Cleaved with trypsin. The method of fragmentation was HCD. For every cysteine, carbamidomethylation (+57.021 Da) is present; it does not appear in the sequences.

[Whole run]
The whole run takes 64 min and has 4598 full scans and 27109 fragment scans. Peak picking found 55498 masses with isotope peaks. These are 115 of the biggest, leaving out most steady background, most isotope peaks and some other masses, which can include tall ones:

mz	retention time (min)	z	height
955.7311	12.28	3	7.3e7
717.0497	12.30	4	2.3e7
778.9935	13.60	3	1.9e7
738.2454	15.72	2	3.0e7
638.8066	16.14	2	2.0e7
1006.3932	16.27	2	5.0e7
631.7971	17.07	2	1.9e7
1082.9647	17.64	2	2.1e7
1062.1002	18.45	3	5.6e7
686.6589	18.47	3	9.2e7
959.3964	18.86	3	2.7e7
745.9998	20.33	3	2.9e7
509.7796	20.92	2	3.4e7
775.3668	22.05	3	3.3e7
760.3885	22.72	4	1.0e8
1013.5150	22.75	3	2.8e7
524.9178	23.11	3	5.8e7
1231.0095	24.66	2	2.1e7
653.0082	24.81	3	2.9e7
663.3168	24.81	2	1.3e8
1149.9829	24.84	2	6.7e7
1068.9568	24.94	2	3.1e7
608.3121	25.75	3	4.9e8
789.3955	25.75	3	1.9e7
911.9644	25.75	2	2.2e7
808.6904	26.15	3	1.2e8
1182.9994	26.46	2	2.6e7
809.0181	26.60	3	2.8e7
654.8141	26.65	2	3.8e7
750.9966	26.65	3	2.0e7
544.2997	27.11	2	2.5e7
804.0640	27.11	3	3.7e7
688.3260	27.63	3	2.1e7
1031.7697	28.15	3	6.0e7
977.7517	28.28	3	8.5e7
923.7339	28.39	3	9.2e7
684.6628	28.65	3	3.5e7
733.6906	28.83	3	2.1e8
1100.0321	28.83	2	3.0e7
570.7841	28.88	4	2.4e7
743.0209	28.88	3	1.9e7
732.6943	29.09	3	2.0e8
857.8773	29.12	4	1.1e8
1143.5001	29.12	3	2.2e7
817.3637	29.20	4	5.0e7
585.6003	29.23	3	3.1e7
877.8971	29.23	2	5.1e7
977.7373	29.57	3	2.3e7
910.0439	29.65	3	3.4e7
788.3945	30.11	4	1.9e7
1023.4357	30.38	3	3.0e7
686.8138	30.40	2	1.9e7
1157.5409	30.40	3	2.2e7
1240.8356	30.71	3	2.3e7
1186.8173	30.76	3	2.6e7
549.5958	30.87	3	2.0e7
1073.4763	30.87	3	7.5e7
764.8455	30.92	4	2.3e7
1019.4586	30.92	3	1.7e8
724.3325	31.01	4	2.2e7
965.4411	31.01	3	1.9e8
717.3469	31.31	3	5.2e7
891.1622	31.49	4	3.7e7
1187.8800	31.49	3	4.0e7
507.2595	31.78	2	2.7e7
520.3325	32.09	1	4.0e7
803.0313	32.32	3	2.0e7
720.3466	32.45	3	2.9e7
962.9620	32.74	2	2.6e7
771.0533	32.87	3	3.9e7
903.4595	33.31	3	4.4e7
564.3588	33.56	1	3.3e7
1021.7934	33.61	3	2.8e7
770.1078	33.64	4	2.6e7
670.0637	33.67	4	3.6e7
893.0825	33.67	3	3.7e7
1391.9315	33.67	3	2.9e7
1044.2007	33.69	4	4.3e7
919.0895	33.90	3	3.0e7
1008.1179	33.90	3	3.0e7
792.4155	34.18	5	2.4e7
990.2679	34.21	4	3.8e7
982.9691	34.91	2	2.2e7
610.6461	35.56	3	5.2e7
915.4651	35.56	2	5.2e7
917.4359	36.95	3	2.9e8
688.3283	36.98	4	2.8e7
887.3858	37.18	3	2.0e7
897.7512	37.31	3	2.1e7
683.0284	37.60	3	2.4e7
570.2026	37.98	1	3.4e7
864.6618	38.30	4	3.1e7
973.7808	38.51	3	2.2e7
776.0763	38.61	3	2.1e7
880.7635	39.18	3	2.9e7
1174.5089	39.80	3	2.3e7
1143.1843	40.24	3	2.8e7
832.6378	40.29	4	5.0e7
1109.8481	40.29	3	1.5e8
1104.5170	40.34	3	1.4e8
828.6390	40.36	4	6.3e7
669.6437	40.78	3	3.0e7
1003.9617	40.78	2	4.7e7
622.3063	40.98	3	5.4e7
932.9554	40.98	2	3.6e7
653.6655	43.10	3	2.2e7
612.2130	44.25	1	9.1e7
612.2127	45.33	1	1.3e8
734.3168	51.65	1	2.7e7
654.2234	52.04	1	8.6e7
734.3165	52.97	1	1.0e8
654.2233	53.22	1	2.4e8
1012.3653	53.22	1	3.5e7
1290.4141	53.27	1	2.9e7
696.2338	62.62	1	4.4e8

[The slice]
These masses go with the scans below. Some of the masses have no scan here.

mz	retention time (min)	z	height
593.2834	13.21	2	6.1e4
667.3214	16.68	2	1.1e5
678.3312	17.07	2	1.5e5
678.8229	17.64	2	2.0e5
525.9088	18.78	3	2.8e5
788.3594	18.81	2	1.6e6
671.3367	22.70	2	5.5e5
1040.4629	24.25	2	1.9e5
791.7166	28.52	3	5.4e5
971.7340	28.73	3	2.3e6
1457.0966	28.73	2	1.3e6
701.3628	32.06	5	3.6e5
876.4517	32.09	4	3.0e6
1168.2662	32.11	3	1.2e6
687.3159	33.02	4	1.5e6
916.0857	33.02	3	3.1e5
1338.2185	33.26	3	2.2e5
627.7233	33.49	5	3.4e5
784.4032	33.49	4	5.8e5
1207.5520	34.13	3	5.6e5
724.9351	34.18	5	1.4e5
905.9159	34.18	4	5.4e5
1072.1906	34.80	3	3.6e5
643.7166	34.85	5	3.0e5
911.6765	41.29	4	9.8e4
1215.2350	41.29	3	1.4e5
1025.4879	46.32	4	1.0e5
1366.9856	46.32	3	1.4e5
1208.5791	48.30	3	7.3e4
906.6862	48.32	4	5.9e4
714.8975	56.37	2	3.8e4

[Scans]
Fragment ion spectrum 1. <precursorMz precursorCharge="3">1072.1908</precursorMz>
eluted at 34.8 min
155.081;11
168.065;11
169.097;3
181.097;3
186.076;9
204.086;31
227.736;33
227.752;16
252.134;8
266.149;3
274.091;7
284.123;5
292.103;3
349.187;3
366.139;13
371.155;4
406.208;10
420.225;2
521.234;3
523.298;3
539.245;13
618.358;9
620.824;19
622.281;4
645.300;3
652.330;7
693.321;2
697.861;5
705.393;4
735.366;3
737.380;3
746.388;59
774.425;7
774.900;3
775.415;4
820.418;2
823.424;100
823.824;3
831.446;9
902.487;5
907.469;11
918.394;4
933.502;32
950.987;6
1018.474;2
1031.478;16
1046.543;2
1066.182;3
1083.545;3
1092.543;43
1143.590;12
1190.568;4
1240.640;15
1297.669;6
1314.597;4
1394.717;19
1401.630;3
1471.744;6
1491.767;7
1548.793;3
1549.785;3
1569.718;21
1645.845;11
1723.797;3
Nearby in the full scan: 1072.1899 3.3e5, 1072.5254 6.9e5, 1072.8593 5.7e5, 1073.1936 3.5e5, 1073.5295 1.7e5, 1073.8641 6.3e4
Interpreted peaks: 523.298: y5+, 774.425: y8+, 831.446: y9+, 902.487: y10+, 1046.543: y12+, 1143.590: y13+, 1240.640: y14+, 620.824: y14++, 1297.669: y15+, 1394.717: y16+, 697.861: y16++, 1491.767: y17+, 746.388: y17++, 1548.793: y18+, 774.900: y18++, 1645.845: y19+, 823.424: y19++, 907.469: y21++, 950.987: y22++, 1092.543: y25++, 645.300: b6+, 918.394: b9+, 1031.478: b10+, 1314.597: b13+, 1401.630: b14+, 1569.718: b16+, 1723.797: b18+, 737.380: y17-H2O++, 1083.545: y25-H2O++, 618.358: b7-H3PO4+, 705.393: b8-H3PO4+, 820.418: b9-H3PO4+, 933.502: b10-H3PO4+, 1471.744: b16-H3PO4+, 1066.182: prec-H2O+++, 155.081: int(PG), 169.097: int(PA), 252.134: int(PGP), 266.149: int(PPA), 284.123: int(PAD), 349.187: int(PGPP), 371.155: int(PADS), 406.208: int(PGPPG), 420.225: int(PAPGP), 539.245: int(PPAASD), 1549.785: y18+ M+1
Peptide call: VVT[Phospho]PPAASDIPADSPAPGPPGPPGSAGPPGPPGPR (0.85)

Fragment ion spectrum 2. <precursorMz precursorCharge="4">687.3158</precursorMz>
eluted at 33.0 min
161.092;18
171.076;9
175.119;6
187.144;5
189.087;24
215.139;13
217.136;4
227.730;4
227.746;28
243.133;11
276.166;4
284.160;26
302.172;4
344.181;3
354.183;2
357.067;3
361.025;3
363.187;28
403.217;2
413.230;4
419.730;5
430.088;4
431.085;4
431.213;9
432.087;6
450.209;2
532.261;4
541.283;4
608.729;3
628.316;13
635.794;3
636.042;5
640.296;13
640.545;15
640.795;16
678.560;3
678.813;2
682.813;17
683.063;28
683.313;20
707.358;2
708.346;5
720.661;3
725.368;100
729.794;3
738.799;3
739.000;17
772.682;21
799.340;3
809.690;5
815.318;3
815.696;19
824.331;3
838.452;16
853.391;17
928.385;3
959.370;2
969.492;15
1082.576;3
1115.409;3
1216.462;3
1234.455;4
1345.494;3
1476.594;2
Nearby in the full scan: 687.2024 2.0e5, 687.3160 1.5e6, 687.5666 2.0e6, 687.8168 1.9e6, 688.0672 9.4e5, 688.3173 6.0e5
Interpreted peaks: 175.119: y1+, 276.166: y2+, 413.230: y3+, 541.283: y4+, 628.316: y5+, 725.368: y6+, 363.187: y6++, 838.452: y7+, 419.730: y7++, 969.492: y8+, 1082.576: y9+, 739.000: y19+++, 772.682: y20+++, 815.696: y21+++, 853.391: y22+++, 640.296: y22++++, 189.087: b2+, 302.172: b3+, 431.213: b4+, 532.261: b5+, 707.358: y6-H2O+, 708.346: y6-NH3+, 354.183: y6-H2O++, 171.076: b2-H2O+, 284.160: b3-H2O+, 161.092: a2+, 403.217: a4+, 682.813: prec-H2O++++, 683.063: prec-NH3++++, 187.144: int(TL-CO), 215.139: int(TL), 243.133: int(LE), 344.181: int(TLE), 450.209: int(PSQH), 640.545: y22++++ M+1, 640.795: y22++++ M+2, 683.313: prec-NH3++++ M+1
Peptide call: STLETGCTEHICMGSIMLPSQHTR (0.99)

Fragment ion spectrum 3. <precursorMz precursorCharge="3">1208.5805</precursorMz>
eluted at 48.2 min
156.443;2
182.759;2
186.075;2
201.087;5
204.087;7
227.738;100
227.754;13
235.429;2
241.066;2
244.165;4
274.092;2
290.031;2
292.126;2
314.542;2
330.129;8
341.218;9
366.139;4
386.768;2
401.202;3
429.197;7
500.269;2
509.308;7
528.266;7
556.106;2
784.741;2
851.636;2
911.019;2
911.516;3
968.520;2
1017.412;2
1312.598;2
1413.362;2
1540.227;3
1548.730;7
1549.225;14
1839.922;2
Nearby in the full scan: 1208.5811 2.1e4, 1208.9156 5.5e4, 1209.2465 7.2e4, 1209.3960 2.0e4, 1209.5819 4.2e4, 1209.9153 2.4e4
Interpreted peaks: 244.165: y2+, 341.218: y3+, 509.308: y5+, 968.520: y9+, 1548.730: y27++, 201.087: b2+, 330.129: b3+, 429.197: b4+, 528.266: b5+, 1540.227: y27-NH3++, 401.202: a4+, 500.269: a5+, 1549.225: y27++ M+1
Peptide call: AEEVVPPAMYQFSQYVCQQTGLEMSQLPAPPK (0.90)

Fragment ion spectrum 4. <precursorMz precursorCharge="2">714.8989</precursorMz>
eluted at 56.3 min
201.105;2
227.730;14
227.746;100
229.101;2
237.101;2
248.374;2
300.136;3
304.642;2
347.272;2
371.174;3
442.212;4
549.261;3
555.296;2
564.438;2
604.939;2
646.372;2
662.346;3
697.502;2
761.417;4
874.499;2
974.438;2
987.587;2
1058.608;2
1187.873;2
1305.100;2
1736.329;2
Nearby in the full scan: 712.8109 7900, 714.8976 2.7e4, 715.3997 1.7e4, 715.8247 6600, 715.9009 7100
Interpreted peaks: 761.417: y8+, 874.499: y9+, 987.587: y10+, 442.212: b5+, 555.296: b6+
Peptide call: GAAQNIIRASTGAAK (0.60)

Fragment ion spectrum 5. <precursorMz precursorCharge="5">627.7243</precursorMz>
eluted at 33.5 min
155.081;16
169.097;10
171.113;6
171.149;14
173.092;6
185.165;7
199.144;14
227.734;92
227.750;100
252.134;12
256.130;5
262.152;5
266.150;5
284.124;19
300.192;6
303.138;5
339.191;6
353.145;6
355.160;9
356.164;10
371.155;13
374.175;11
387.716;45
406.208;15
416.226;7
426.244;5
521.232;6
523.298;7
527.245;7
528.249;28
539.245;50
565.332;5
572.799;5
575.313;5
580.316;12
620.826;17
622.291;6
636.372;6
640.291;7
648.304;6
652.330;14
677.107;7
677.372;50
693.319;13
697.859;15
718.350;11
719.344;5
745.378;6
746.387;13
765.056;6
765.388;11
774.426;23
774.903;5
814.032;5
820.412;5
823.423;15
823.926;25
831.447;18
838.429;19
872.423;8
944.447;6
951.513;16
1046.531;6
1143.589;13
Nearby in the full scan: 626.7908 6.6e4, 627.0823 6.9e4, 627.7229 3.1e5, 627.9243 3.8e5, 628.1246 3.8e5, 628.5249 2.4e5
Relative to scan 1, the neutral mass is about 79.97 Da lighter. Recurring here: scan 1's y9+, y12+, y13+, y14++, y16++, y17++, y18++ and y19++. Shifted by that mass: that scan's b6+ to 565.332, b9+ to 838.429, b10+ to 951.513.
Interpreted peaks: 426.244: y4+, 523.298: y5+, 262.152: y5++, 580.316: y6+, 677.372: y7+, 339.191: y7++, 774.426: y8+, 387.716: y8++, 831.447: y9+, 416.226: y9++, 1046.531: y12+, 1143.589: y13+, 620.826: y14++, 697.859: y16++, 746.387: y17++, 774.903: y18++, 823.423: y19++, 199.144: b2+, 300.192: b3+, 565.332: b6+, 636.372: b7+, 838.429: b9+, 951.513: b10+, 820.412: b9-H2O+, 171.149: a2+, 252.134: int(PGP), 256.130: int(SPA), 266.150: int(PPA), 284.124: int(PAD), 371.155: int(PADS), 406.208: int(PGPPG), 539.245: int(PPAASD), 823.926: y19++ M+1
Peptide call: VVTPPAASDIPADSPAPGPPGPPGSAGPPGPPGPR (0.99)

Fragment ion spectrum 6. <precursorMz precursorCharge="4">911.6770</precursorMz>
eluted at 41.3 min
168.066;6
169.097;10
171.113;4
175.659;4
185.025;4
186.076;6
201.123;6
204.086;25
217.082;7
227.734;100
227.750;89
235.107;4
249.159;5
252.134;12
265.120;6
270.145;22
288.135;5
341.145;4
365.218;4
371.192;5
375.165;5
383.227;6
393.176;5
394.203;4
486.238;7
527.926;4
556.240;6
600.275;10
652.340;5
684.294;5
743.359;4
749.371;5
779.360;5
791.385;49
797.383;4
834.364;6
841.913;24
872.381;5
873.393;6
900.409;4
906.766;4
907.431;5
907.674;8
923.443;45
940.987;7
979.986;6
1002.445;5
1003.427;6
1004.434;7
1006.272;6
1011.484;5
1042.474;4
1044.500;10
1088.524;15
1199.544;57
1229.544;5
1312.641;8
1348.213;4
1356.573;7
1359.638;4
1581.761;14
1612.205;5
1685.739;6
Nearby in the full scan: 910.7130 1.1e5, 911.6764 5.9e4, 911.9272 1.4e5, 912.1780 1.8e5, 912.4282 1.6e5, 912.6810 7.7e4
Interpreted peaks: 486.238: y4+, 872.381: y7+, 1003.427: y8+, 1199.544: y10+, 600.275: y10++, 1312.641: y11+, 1581.761: y14+, 791.385: y14++, 527.926: y14+++, 841.913: y15++, 923.443: y16++, 979.986: y17++, 1044.500: y18++, 1359.638: y24++, 906.766: y24+++, 393.176: b4+, 556.240: b5+, 684.294: b7+, 797.383: b8+, 1356.573: b13+, 1685.739: b16+, 235.107: y4-NH3++, 288.135: b3-H2O+, 375.165: b4-H2O+, 779.360: b8-H2O+, 907.431: prec-NH3++++, 169.097: int(PA), 201.123: int(SI), 217.082: int(SE), 252.134: int(TPA-H2O), 265.120: int(YT), 270.145: int(TPA), 371.192: int(GALE), 383.227: int(PATL), 1004.434: y8+ M+1
Peptide call: ASFSYGALENNDSISEIYTPATLPVMQEEHSSR (0.99)

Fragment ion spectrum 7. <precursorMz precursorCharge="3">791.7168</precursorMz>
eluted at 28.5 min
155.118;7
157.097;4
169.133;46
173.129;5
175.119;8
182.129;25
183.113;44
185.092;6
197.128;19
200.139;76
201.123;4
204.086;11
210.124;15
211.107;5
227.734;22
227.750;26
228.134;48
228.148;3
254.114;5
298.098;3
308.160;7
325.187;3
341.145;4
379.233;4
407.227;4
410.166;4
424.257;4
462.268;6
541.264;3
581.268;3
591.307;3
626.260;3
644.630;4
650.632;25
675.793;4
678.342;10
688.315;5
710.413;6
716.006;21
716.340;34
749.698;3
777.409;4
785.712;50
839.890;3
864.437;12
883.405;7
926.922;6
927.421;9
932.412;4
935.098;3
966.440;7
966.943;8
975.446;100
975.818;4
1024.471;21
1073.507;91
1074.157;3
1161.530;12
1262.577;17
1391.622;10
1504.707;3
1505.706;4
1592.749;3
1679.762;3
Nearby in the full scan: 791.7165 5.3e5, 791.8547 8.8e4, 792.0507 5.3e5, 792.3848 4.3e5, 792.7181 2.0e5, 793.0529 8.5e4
Interpreted peaks: 175.119: y1+, 462.268: y4+, 591.307: y5+, 678.342: y6+, 777.409: y7+, 864.437: y8+, 1024.471: y9+, 1161.530: y10+, 581.268: y10++, 1262.577: y11+, 1391.622: y12+, 1504.707: y13+, 839.890: y15++, 883.405: y16++, 926.922: y17++, 975.446: y18++, 1073.507: y20++, 716.006: y20+++, 228.134: b2+, 325.187: b3+, 424.257: b4+, 966.440: y18-H2O++, 210.124: b2-H2O+, 211.107: b2-NH3+, 308.160: b3-NH3+, 407.227: b4-NH3+, 200.139: a2+, 785.712: prec-H2O+++, 157.097: int(PS-CO), 169.133: int(VP-CO), 173.129: int(SL-CO), 183.113: int(SL-H2O), 185.092: int(PS), 197.128: int(VP), 201.123: int(SL), 298.098: int(HC), 716.340: y20+++ M+1, 927.421: y17++ M+1, 966.943: y18-H2O++ M+1, 1505.706: y13+ M+1
Peptide call: QVPVPSSSSLETHCSVSESVTR (0.99)

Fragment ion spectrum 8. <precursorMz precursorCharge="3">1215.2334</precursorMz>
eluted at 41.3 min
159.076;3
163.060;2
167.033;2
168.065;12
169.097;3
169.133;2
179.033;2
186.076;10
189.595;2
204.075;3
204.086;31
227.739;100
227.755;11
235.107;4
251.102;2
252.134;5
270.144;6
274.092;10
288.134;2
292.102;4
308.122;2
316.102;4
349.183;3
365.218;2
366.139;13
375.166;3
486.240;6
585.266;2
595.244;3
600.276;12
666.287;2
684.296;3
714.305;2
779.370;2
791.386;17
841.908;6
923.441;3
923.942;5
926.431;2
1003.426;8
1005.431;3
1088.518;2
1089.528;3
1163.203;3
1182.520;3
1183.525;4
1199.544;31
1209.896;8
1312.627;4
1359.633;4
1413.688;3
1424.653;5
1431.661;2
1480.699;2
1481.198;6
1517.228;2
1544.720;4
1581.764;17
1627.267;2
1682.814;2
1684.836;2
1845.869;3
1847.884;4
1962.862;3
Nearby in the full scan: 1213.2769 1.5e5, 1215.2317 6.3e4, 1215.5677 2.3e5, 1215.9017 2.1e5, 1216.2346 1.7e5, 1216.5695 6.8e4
The same neutral mass as scan 6, in a different charge state and at about the same time. Shared peaks include that scan's y10+, y10++, y11+, y14+, y14++, y15++, y16++ and y24++.
Interpreted peaks: 349.183: y3+, 486.240: y4+, 1003.426: y8+, 1199.544: y10+, 600.276: y10++, 1312.627: y11+, 1413.688: y12+, 1581.764: y14+, 791.386: y14++, 1682.814: y15+, 841.908: y15++, 1845.869: y16+, 923.441: y16++, 1359.633: y24++, 1480.699: y26++, 1544.720: y28++, 159.076: b2+, 684.296: b7+, 926.431: b9+, 1182.520: y10-NH3+, 288.134: b3-H2O+, 375.166: b4-H2O+, 595.244: b6-H2O+, 666.287: b7-H2O+, 779.370: b8-H2O+, 252.134: int(TPA-H2O), 270.144: int(TPA), 308.122: int(SYG), 585.266: int(PVMQE), 923.942: y16++ M+1, 1183.525: y10-NH3+ M+1, 1481.198: y26++ M+1
Peptide call: ASFSYGALENNDSISEIYTPATLPVMQEEHSSR (0.90)

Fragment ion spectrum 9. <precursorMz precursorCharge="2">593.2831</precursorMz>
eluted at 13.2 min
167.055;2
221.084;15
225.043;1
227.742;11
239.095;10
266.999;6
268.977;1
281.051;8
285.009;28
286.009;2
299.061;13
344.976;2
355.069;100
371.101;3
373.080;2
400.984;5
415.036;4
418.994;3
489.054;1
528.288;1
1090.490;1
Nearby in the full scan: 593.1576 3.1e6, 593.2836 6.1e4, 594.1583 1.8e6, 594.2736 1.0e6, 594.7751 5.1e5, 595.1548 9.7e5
Interpreted peaks: 528.288: y4+
Peptide call: ENNTAQPQQR (0.60)

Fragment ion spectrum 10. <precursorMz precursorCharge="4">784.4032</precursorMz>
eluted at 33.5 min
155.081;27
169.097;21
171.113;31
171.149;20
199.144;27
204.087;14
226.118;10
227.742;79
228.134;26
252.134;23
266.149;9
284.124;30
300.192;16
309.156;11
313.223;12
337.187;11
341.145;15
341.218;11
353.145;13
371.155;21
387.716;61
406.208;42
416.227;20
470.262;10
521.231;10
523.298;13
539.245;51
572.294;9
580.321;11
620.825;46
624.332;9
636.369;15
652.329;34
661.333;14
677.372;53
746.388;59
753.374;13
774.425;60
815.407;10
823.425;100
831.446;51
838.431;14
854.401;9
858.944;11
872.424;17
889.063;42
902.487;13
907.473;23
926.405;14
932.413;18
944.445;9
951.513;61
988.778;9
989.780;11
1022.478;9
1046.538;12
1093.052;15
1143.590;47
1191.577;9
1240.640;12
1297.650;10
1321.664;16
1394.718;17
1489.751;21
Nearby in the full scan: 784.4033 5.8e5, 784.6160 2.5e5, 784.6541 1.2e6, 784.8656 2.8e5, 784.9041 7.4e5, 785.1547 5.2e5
The same neutral mass as scan 5, at another charge and at about the same time. The peaks in common include scan 5's y8++, y9+, y9++, y12+, y13+, y14++, y17++ and y19++.
Interpreted peaks: 523.298: y5+, 580.321: y6+, 677.372: y7+, 774.425: y8+, 387.716: y8++, 831.446: y9+, 416.227: y9++, 902.487: y10+, 1046.538: y12+, 1143.590: y13+, 572.294: y13++, 1240.640: y14+, 620.825: y14++, 1394.718: y16+, 746.388: y17++, 823.425: y19++, 858.944: y20++, 907.473: y21++, 199.144: b2+, 300.192: b3+, 636.369: b7+, 838.431: b9+, 951.513: b10+, 1321.664: b14+, 1489.751: b16+, 171.149: a2+, 155.081: int(PG), 169.097: int(PA), 226.118: int(APG), 252.134: int(PGP), 266.149: int(PPA), 284.124: int(PAD), 309.156: int(GPPG), 337.187: int(PPAA), 371.155: int(PADS), 406.208: int(PGPPG), 539.245: int(PPAASD)
Peptide call: VVTPPAASDIPADSPAPGPPGPPGSAGPPGPPGPR (0.99)

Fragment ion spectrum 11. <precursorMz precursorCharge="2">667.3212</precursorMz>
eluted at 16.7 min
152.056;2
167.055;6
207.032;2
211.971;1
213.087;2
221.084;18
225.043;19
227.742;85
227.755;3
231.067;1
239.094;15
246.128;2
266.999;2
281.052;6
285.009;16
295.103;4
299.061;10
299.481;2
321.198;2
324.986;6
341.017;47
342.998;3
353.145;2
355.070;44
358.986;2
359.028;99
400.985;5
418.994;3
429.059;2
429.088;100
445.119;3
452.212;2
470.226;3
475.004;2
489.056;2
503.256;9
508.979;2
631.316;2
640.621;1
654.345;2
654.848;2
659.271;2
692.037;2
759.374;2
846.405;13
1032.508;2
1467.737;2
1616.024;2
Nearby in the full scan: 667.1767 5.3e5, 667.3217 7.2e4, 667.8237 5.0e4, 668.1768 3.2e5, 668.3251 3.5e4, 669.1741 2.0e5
Interpreted peaks: 503.256: y5+, 631.316: y6+, 759.374: y7+, 846.405: y8+, 1032.508: y10+, 213.087: b2-H2O+, 470.226: b5-H2O+
Peptide call: ETASVSQQPGSSR (0.90)

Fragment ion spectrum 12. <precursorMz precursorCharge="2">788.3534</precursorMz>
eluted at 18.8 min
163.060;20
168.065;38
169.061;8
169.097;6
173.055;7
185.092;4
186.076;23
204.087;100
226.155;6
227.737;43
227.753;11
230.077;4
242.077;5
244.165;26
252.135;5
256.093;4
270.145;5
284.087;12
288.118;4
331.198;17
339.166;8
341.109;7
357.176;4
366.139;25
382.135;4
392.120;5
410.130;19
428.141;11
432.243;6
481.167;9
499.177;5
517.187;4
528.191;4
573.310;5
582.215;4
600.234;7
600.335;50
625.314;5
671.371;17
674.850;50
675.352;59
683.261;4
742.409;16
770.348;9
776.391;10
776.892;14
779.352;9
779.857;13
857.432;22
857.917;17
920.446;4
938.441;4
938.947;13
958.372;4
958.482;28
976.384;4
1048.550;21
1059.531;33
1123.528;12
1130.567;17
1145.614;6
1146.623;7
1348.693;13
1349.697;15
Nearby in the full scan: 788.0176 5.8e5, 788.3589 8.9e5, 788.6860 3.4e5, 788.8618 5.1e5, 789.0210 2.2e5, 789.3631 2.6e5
Interpreted peaks: 244.165: y2+, 331.198: y3+, 432.243: y4+, 600.335: y6+, 671.371: y7+, 742.409: y8+, 857.432: y9+, 958.482: y10+, 1059.531: y11+, 1130.567: y12+, 517.187: b6+, 976.384: b11+, 226.155: y2-H2O+, 169.061: b2-H2O+, 284.087: b3-H2O+, 341.109: b4-H2O+, 428.141: b5-H2O+, 499.177: b6-H2O+, 958.372: b11-H2O+, 779.352: prec-H2O++, 230.077: int(GDG), 252.135: int(PAT-H2O), 270.145: int(PAT), 288.118: int(TDA), 357.176: int(PATS), 779.857: prec-H2O++ M+1
Peptide call: EGDGSATTDAAPATSPK (0.90)

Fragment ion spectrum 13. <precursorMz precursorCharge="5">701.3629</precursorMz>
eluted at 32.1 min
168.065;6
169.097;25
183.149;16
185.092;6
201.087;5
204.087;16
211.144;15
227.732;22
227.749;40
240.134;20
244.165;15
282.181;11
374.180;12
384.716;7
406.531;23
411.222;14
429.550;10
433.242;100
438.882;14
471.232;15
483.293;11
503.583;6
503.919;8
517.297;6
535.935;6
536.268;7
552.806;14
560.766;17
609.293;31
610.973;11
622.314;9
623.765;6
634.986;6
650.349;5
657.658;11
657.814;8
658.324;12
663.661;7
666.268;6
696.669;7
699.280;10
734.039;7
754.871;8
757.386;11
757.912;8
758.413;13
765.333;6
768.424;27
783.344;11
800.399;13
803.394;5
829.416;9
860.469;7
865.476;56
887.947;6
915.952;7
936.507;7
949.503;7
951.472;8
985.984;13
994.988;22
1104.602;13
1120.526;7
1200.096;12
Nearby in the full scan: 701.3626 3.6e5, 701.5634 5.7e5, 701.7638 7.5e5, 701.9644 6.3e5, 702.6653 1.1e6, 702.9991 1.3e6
Interpreted peaks: 244.165: y2+, 483.293: y5+, 768.424: y8+, 384.716: y8++, 865.476: y9+, 433.242: y9++, 936.507: y10+, 1104.602: y12+, 552.806: y12++, 757.912: y16++, 949.503: y21++, 211.144: b2+, 699.280: b6+, 1120.526: b10+, 560.766: b10++, 609.293: b11++, 657.814: b12++, 754.871: b14++, 803.394: b15++, 915.952: b18++, 951.472: b19++, 994.988: b20++, 1200.096: b24++, 985.984: b20-H2O++, 183.149: a2+, 169.097: int(PA), 185.092: int(SP), 201.087: int(AE), 240.134: int(PAA), 282.181: int(PLA), 411.222: int(PLAE), 758.413: y16++ M+1
Peptide call: LPEDDEPPARPPPPPPAGASPLAEPAAPPSTPAAPK (0.90)

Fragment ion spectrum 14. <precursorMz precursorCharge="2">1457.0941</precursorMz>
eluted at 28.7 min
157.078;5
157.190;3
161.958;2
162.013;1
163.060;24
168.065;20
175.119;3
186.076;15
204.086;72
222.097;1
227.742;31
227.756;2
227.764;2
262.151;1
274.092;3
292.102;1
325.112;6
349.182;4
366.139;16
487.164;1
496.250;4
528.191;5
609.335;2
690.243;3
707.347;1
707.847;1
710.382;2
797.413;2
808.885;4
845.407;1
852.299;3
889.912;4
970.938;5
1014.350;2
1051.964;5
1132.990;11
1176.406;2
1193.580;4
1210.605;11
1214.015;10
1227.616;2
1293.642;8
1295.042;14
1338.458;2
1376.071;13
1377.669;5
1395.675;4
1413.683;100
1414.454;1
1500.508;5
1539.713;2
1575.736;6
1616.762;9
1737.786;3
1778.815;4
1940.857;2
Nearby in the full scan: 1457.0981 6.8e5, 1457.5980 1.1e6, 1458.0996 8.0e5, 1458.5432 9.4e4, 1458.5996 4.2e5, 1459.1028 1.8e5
Interpreted peaks: 175.119: y1+, 262.151: y2+, 349.182: y3+, 496.250: y4+, 609.335: y5+, 710.382: y6+, 797.413: y7+, 845.407: b8-NH3+, 168.065: HexNAc-2H2O, 186.076: HexNAc-H2O, 204.086: HexNAc, 366.139: HexHexNAc, 528.191: Hex2HexNAc, 707.347: Y1++, 808.885: Y2++, 889.912: Y3++, 970.938: Y4++, 1051.964: Y5++, 1210.605: Y0+, 1413.683: Y1+, 1616.762: Y2+, 1778.815: Y3+, 1940.857: Y4+, 707.847: Y1++ M+1
Peptide call: GELNSTLFSSR plus an N-glycan near 1703 Da; its composition is open (0.90)

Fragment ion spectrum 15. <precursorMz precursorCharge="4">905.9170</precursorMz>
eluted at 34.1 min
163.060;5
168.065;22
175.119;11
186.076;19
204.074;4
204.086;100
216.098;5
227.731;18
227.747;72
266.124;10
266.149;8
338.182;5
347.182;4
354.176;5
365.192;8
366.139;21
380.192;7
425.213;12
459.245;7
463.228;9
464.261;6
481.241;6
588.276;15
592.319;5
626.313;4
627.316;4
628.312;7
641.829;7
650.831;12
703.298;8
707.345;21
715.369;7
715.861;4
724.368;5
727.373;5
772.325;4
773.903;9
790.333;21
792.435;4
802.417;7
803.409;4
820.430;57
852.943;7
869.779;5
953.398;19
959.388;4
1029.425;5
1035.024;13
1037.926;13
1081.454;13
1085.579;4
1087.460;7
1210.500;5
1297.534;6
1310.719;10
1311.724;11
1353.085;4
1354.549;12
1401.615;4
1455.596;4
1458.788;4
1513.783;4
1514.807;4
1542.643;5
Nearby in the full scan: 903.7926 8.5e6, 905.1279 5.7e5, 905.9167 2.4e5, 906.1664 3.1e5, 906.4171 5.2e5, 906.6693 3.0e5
Interpreted peaks: 175.119: y1+, 338.182: y2+, 425.213: y3+, 588.276: y4+, 703.298: y5+, 790.333: y6+, 953.398: y7+, 1081.454: y8+, 1210.500: y9+, 1297.534: y10+, 1354.549: y11+, 1455.596: y12+, 1542.643: y13+, 1037.926: y19++, 1087.460: y20++, 266.124: b2+, 365.192: b3+, 464.261: b4+, 592.319: b5+, 707.345: b6+, 354.176: b6++, 820.430: b7+, 459.245: b8++, 1085.579: b10+, 650.831: b12++, 724.368: b13++, 773.903: b14++, 802.417: b15++, 852.943: b16++, 772.325: y6-H2O+, 347.182: b3-H2O+, 803.409: b7-NH3+, 641.829: b12-H2O++, 715.369: b13-H2O++, 715.861: b13-NH3++, 792.435: a7+, 216.098: int(NT), 266.149: int(PPA), 380.192: int(PPAN), 481.241: int(PPANT)
Peptide call: HQVVQDLPPANTFVGTGDTTSTGSEQYSDYSYR (0.99)

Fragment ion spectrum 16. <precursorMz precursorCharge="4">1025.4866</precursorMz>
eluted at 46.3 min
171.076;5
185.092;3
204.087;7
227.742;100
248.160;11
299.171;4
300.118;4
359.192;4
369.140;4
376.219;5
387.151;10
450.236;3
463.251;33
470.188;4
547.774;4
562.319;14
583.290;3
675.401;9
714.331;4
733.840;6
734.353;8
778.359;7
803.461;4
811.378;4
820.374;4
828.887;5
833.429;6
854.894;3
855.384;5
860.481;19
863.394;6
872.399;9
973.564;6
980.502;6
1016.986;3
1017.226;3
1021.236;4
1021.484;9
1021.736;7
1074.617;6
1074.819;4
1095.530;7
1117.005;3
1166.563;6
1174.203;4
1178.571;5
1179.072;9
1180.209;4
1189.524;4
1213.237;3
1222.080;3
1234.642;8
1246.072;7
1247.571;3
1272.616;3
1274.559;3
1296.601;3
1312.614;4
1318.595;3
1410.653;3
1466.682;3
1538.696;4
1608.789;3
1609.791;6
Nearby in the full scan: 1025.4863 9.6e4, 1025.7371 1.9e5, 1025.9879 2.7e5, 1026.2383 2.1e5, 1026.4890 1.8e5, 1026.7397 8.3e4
Interpreted peaks: 248.160: y2+, 376.219: y3+, 463.251: y4+, 562.319: y5+, 675.401: y6+, 803.461: y7+, 860.481: y8+, 973.564: y9+, 1074.617: y10+, 1234.642: y11+, 1608.789: y15+, 1178.571: y22++, 1222.080: y23++, 1272.616: y24++, 714.331: b12++, 778.359: b14++, 828.887: b15++, 872.399: b16++, 1189.524: b22++, 1246.072: b23++, 359.192: y3-NH3+, 450.236: b4-NH3+, 734.353: b6-NH3+, 833.429: b7-NH3+, 980.502: b8-NH3+, 1095.530: b9-NH3+, 547.774: b9-H2O++, 1166.563: b10-NH3+, 583.290: b10-H2O++, 1466.682: b13-H2O+, 733.840: b13-H2O++, 1538.696: b14-NH3+, 820.374: b15-NH3++, 863.394: b16-H2O++, 1021.236: prec-NH3++++, 185.092: int(SP), 299.171: int(LGQ), 387.151: int(PSSD), 1021.484: prec-NH3++++ M+1, 1021.736: prec-NH3++++ M+2, 1179.072: y22++ M+1, 1609.791: y15+ M+1
Peptide call: QPLQFHVFDAEDGATSPSSDTFLGSTECTLGQIVSQTK (0.90)

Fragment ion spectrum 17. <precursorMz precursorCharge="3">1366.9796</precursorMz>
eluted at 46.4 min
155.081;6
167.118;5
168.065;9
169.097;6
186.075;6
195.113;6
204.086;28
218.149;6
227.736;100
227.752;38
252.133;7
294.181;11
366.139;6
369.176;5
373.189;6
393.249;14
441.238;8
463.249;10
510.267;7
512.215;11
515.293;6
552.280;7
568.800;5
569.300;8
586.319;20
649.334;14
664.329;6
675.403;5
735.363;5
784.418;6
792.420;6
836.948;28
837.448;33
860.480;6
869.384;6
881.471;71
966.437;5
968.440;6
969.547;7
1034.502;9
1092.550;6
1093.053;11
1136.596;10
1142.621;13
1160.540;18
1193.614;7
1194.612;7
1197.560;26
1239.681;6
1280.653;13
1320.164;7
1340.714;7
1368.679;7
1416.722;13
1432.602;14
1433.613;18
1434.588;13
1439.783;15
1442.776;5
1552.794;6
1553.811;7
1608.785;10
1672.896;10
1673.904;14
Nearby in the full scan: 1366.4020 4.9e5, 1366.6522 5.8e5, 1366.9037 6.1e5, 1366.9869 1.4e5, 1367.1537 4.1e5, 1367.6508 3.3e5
The same neutral mass as scan 16, at another charge and at about the same time. Recurring here: that scan's y4+, y6+, y8+ and y15+.
Interpreted peaks: 463.249: y4+, 675.403: y6+, 860.480: y8+, 1608.785: y15+, 1034.502: y19-NH3++
Peptide call: QPLQFHVFDAEDGATSPSSDTFLGSTECTLGQIVSQTK (0.60)

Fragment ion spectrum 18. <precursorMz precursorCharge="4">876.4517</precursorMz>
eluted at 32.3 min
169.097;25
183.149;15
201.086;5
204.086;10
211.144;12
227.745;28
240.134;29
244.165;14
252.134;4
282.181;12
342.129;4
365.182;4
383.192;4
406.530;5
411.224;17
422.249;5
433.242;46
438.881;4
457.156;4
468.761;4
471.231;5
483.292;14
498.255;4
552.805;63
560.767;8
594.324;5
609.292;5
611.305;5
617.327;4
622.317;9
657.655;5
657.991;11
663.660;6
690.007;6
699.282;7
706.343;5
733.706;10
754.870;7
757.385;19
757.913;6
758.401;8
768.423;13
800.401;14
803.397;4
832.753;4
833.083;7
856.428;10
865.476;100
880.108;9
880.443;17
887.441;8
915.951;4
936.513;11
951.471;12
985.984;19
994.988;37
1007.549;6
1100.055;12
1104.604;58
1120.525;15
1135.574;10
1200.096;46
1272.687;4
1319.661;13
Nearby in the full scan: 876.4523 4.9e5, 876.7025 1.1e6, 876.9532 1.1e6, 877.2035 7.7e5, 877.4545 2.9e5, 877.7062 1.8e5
The same neutral mass as scan 13, in a different charge state and at about the same time. The peaks in common include that scan's y5+, y8+, y9+, y9++, y10+, y12+, y12++ and y16++.
Interpreted peaks: 244.165: y2+, 483.292: y5+, 768.423: y8+, 865.476: y9+, 433.242: y9++, 936.513: y10+, 468.761: y10++, 1007.549: y11+, 1104.604: y12+, 552.805: y12++, 617.327: y13++, 757.913: y16++, 211.144: b2+, 699.282: b6+, 1120.525: b10+, 560.767: b10++, 609.292: b11++, 706.343: b13++, 754.870: b14++, 803.397: b15++, 887.441: b17++, 915.951: b18++, 951.471: b19++, 994.988: b20++, 1100.055: b22++, 1135.574: b23++, 1200.096: b24++, 1319.661: b27++, 985.984: b20-H2O++, 183.149: a2+, 169.097: int(PA), 201.086: int(AE), 240.134: int(PAA), 282.181: int(PLA), 342.129: int(PED), 383.192: int(PPST), 411.224: int(PLAE), 422.249: int(PPAR), 457.156: int(PEDD)
Peptide call: LPEDDEPPARPPPPPPAGASPLAEPAAPPSTPAAPK (0.99)

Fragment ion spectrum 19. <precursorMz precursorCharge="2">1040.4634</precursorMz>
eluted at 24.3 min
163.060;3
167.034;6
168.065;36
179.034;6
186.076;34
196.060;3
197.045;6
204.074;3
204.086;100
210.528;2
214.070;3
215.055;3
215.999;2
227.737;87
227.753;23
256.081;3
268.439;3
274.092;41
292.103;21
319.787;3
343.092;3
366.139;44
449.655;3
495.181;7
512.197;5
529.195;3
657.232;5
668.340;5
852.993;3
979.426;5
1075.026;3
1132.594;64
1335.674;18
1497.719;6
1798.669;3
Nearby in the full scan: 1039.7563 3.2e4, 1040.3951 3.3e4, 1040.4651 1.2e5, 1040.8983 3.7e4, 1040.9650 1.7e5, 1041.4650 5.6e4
Interpreted peaks: none
Peptide call: unknown

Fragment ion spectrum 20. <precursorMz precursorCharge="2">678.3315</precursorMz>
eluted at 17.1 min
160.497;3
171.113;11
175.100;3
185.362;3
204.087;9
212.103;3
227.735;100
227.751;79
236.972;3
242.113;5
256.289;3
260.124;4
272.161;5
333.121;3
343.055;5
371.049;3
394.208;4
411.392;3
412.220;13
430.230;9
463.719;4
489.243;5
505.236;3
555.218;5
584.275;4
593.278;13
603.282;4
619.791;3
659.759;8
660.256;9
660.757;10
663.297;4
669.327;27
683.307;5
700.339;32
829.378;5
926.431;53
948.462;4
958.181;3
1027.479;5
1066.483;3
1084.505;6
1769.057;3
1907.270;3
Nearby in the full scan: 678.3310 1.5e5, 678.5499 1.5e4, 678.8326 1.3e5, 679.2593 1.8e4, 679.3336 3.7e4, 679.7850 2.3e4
Interpreted peaks: 489.243: y6+, 603.282: y7+, 700.339: y8+, 829.378: y9+, 926.431: y10+, 463.719: y10++, 1027.479: y11+, 1084.505: y12+, 593.278: y13++, 171.113: b2+, 272.161: b3+, 430.230: b5+, 683.307: y8-NH3+, 505.236: y11-H2O++, 1066.483: y12-H2O+, 584.275: y13-H2O++, 619.791: y14-H2O++, 412.220: b5-H2O+, 669.327: prec-H2O++, 212.103: int(PN), 242.113: int(TGT-H2O), 260.124: int(TGT)
Peptide call: VATGTPEPNGGGGNK (0.99)

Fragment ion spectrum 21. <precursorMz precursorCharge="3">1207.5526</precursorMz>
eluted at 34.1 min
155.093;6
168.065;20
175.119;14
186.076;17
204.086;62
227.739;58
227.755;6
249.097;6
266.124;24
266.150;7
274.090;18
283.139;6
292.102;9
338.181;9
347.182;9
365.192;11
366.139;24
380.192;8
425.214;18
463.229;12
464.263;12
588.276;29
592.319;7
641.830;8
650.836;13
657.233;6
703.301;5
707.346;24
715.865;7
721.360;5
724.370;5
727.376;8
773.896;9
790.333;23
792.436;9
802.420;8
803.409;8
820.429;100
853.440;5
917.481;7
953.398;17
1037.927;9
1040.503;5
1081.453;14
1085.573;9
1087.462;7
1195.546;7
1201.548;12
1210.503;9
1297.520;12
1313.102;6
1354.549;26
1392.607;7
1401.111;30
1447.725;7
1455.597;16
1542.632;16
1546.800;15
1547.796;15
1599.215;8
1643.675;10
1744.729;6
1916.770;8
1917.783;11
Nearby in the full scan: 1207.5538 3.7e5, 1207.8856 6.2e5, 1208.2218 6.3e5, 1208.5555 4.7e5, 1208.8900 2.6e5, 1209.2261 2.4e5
Same neutral mass as scan 15, at another charge and at about the same time. Shared peaks include scan 15's y8+, y9+, y10+, y11+, y12+, y13+, y19++ and y20++.
Interpreted peaks: 175.119: y1+, 338.181: y2+, 425.214: y3+, 588.276: y4+, 703.301: y5+, 790.333: y6+, 953.398: y7+, 1081.453: y8+, 1210.503: y9+, 1297.520: y10+, 1354.549: y11+, 1455.597: y12+, 1542.632: y13+, 1643.675: y14+, 1744.729: y15+, 1916.770: y17+, 1037.927: y19++, 1087.462: y20++, 1401.111: y26++, 266.124: b2+, 365.192: b3+, 464.263: b4+, 592.319: b5+, 707.346: b6+, 820.429: b7+, 917.481: b8+, 1085.573: b10+, 650.836: b12++, 1447.725: b13+, 724.370: b13++, 1546.800: b14+, 773.896: b14++, 802.420: b15++, 1392.607: y26-NH3++, 249.097: b2-NH3+, 347.182: b3-H2O+, 803.409: b7-NH3+, 641.830: b12-H2O++, 792.436: a7+, 1201.548: prec-H2O+++, 266.150: int(PPA), 283.139: int(PAN), 380.192: int(PPAN), 1547.796: b14+ M+1, 1917.783: y17+ M+1
Peptide call: HQVVQDLPPANTFVGTGDTTSTGSEQYSDYSYR (0.99)

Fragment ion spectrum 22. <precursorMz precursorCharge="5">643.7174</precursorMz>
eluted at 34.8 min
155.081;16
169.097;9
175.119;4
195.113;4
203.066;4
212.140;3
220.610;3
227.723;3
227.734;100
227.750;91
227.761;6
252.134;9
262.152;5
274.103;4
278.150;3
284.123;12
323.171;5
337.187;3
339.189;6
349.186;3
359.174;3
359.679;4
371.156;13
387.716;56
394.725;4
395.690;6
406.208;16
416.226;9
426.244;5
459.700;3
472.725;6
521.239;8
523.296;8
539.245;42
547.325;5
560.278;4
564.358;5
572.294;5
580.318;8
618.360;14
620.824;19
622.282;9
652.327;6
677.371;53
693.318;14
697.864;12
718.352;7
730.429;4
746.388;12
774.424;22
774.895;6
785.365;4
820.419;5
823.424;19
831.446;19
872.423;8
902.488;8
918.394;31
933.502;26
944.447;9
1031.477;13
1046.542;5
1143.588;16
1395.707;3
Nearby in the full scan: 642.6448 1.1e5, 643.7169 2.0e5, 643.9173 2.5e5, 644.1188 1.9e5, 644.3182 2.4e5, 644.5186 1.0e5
The same neutral mass as scan 1, in a different charge state and at about the same time. The peaks in common include that scan's y10+, y12+, y13+, y14++, y16++, y17++, y18++ and y19++.
Interpreted peaks: 175.119: y1+, 426.244: y4+, 523.296: y5+, 262.152: y5++, 580.318: y6+, 677.371: y7+, 339.189: y7++, 774.424: y8+, 387.716: y8++, 831.446: y9+, 416.226: y9++, 902.488: y10+, 1046.542: y12+, 1143.588: y13+, 572.294: y13++, 620.824: y14++, 697.864: y16++, 746.388: y17++, 774.895: y18++, 823.424: y19++, 918.394: b9+, 1031.477: b10+, 547.325: b6-H3PO4+, 618.360: b7-H3PO4+, 785.365: b8-H2O+, 820.419: b9-H3PO4+, 933.502: b10-H3PO4+, 155.081: int(PG), 169.097: int(PA), 195.113: int(PP), 203.066: int(SD), 252.134: int(PGP), 274.103: int(ASD), 284.123: int(PAD), 323.171: int(PAPG), 337.187: int(PPAA), 349.186: int(PGPP), 371.156: int(PADS), 406.208: int(PGPPG), 539.245: int(PPAASD)
Peptide call: VVT[Phospho]PPAASDIPADSPAPGPPGPPGSAGPPGPPGPR (0.95)

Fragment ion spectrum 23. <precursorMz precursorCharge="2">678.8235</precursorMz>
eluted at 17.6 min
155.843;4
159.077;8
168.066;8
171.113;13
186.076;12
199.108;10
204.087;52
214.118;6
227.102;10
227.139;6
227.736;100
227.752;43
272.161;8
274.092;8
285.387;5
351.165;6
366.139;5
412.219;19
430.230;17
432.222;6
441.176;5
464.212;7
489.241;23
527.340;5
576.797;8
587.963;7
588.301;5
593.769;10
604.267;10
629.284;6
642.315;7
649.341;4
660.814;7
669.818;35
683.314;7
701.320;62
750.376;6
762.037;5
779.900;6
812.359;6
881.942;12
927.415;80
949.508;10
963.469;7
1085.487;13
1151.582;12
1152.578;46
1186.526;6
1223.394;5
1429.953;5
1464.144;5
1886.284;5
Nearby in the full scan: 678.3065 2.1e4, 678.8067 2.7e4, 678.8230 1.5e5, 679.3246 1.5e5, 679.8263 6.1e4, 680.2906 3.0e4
Against scan 20, this peptide measures about 0.98 Da heavier. The peaks in common include scan 20's b2+, b3+, b5+ and y6+. Shifted by that mass, divided by the ion's charge: that scan's y7+ to 604.267, y8+ to 701.320, y10+ to 927.415, y10++ to 464.212, y12+ to 1085.487.
Interpreted peaks: 432.222: y5+, 489.241: y6+, 604.267: y7+, 701.320: y8+, 351.165: y8++, 927.415: y10+, 464.212: y10++, 1085.487: y12+, 1186.526: y13+, 593.769: y13++, 629.284: y14++, 171.113: b2+, 272.161: b3+, 430.230: b5+, 812.359: y9-H2O+, 412.219: b5-H2O+, 669.818: prec-H2O++, 159.077: int(TG), 199.108: int(TP), 227.102: int(PE)
Peptide call: VATGTPEPN[Deamidated]GGGGNK (0.99)

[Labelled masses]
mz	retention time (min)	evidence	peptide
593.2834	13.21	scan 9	ENNTAQPQQR (uncertain)
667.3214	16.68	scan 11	ETASVSQQPGSSR
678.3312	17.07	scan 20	VATGTPEPNGGGGNK
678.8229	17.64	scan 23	VATGTPEPN[Deamidated]GGGGNK
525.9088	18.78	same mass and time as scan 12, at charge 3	EGDGSATTDAAPATSPK
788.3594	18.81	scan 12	EGDGSATTDAAPATSPK
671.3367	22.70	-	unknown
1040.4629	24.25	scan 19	unknown
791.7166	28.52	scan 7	QVPVPSSSSLETHCSVSESVTR
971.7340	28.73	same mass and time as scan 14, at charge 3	GELNSTLFSSR carrying about 1703 Da of N-glycan of unsettled composition
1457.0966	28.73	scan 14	GELNSTLFSSR with an N-glycan of about 1703 Da, composition not settled
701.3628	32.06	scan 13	LPEDDEPPARPPPPPPAGASPLAEPAAPPSTPAAPK
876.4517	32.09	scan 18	LPEDDEPPARPPPPPPAGASPLAEPAAPPSTPAAPK
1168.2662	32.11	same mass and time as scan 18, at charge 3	LPEDDEPPARPPPPPPAGASPLAEPAAPPSTPAAPK
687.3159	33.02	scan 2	STLETGCTEHICMGSIMLPSQHTR
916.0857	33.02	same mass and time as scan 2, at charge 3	STLETGCTEHICMGSIMLPSQHTR
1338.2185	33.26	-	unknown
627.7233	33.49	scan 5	VVTPPAASDIPADSPAPGPPGPPGSAGPPGPPGPR
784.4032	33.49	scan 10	VVTPPAASDIPADSPAPGPPGPPGSAGPPGPPGPR
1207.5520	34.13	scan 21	HQVVQDLPPANTFVGTGDTTSTGSEQYSDYSYR
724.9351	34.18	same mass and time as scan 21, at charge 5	HQVVQDLPPANTFVGTGDTTSTGSEQYSDYSYR
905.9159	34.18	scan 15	HQVVQDLPPANTFVGTGDTTSTGSEQYSDYSYR
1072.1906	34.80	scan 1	VVT[Phospho]PPAASDIPADSPAPGPPGPPGSAGPPGPPGPR
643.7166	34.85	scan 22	VVT[Phospho]PPAASDIPADSPAPGPPGPPGSAGPPGPPGPR
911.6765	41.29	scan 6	ASFSYGALENNDSISEIYTPATLPVMQEEHSSR
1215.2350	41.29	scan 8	ASFSYGALENNDSISEIYTPATLPVMQEEHSSR
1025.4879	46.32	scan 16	QPLQFHVFDAEDGATSPSSDTFLGSTECTLGQIVSQTK
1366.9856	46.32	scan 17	QPLQFHVFDAEDGATSPSSDTFLGSTECTLGQIVSQTK (uncertain)
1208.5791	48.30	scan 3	AEEVVPPAMYQFSQYVCQQTGLEMSQLPAPPK
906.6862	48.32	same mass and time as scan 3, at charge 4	AEEVVPPAMYQFSQYVCQQTGLEMSQLPAPPK
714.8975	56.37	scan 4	GAAQNIIRASTGAAK (uncertain)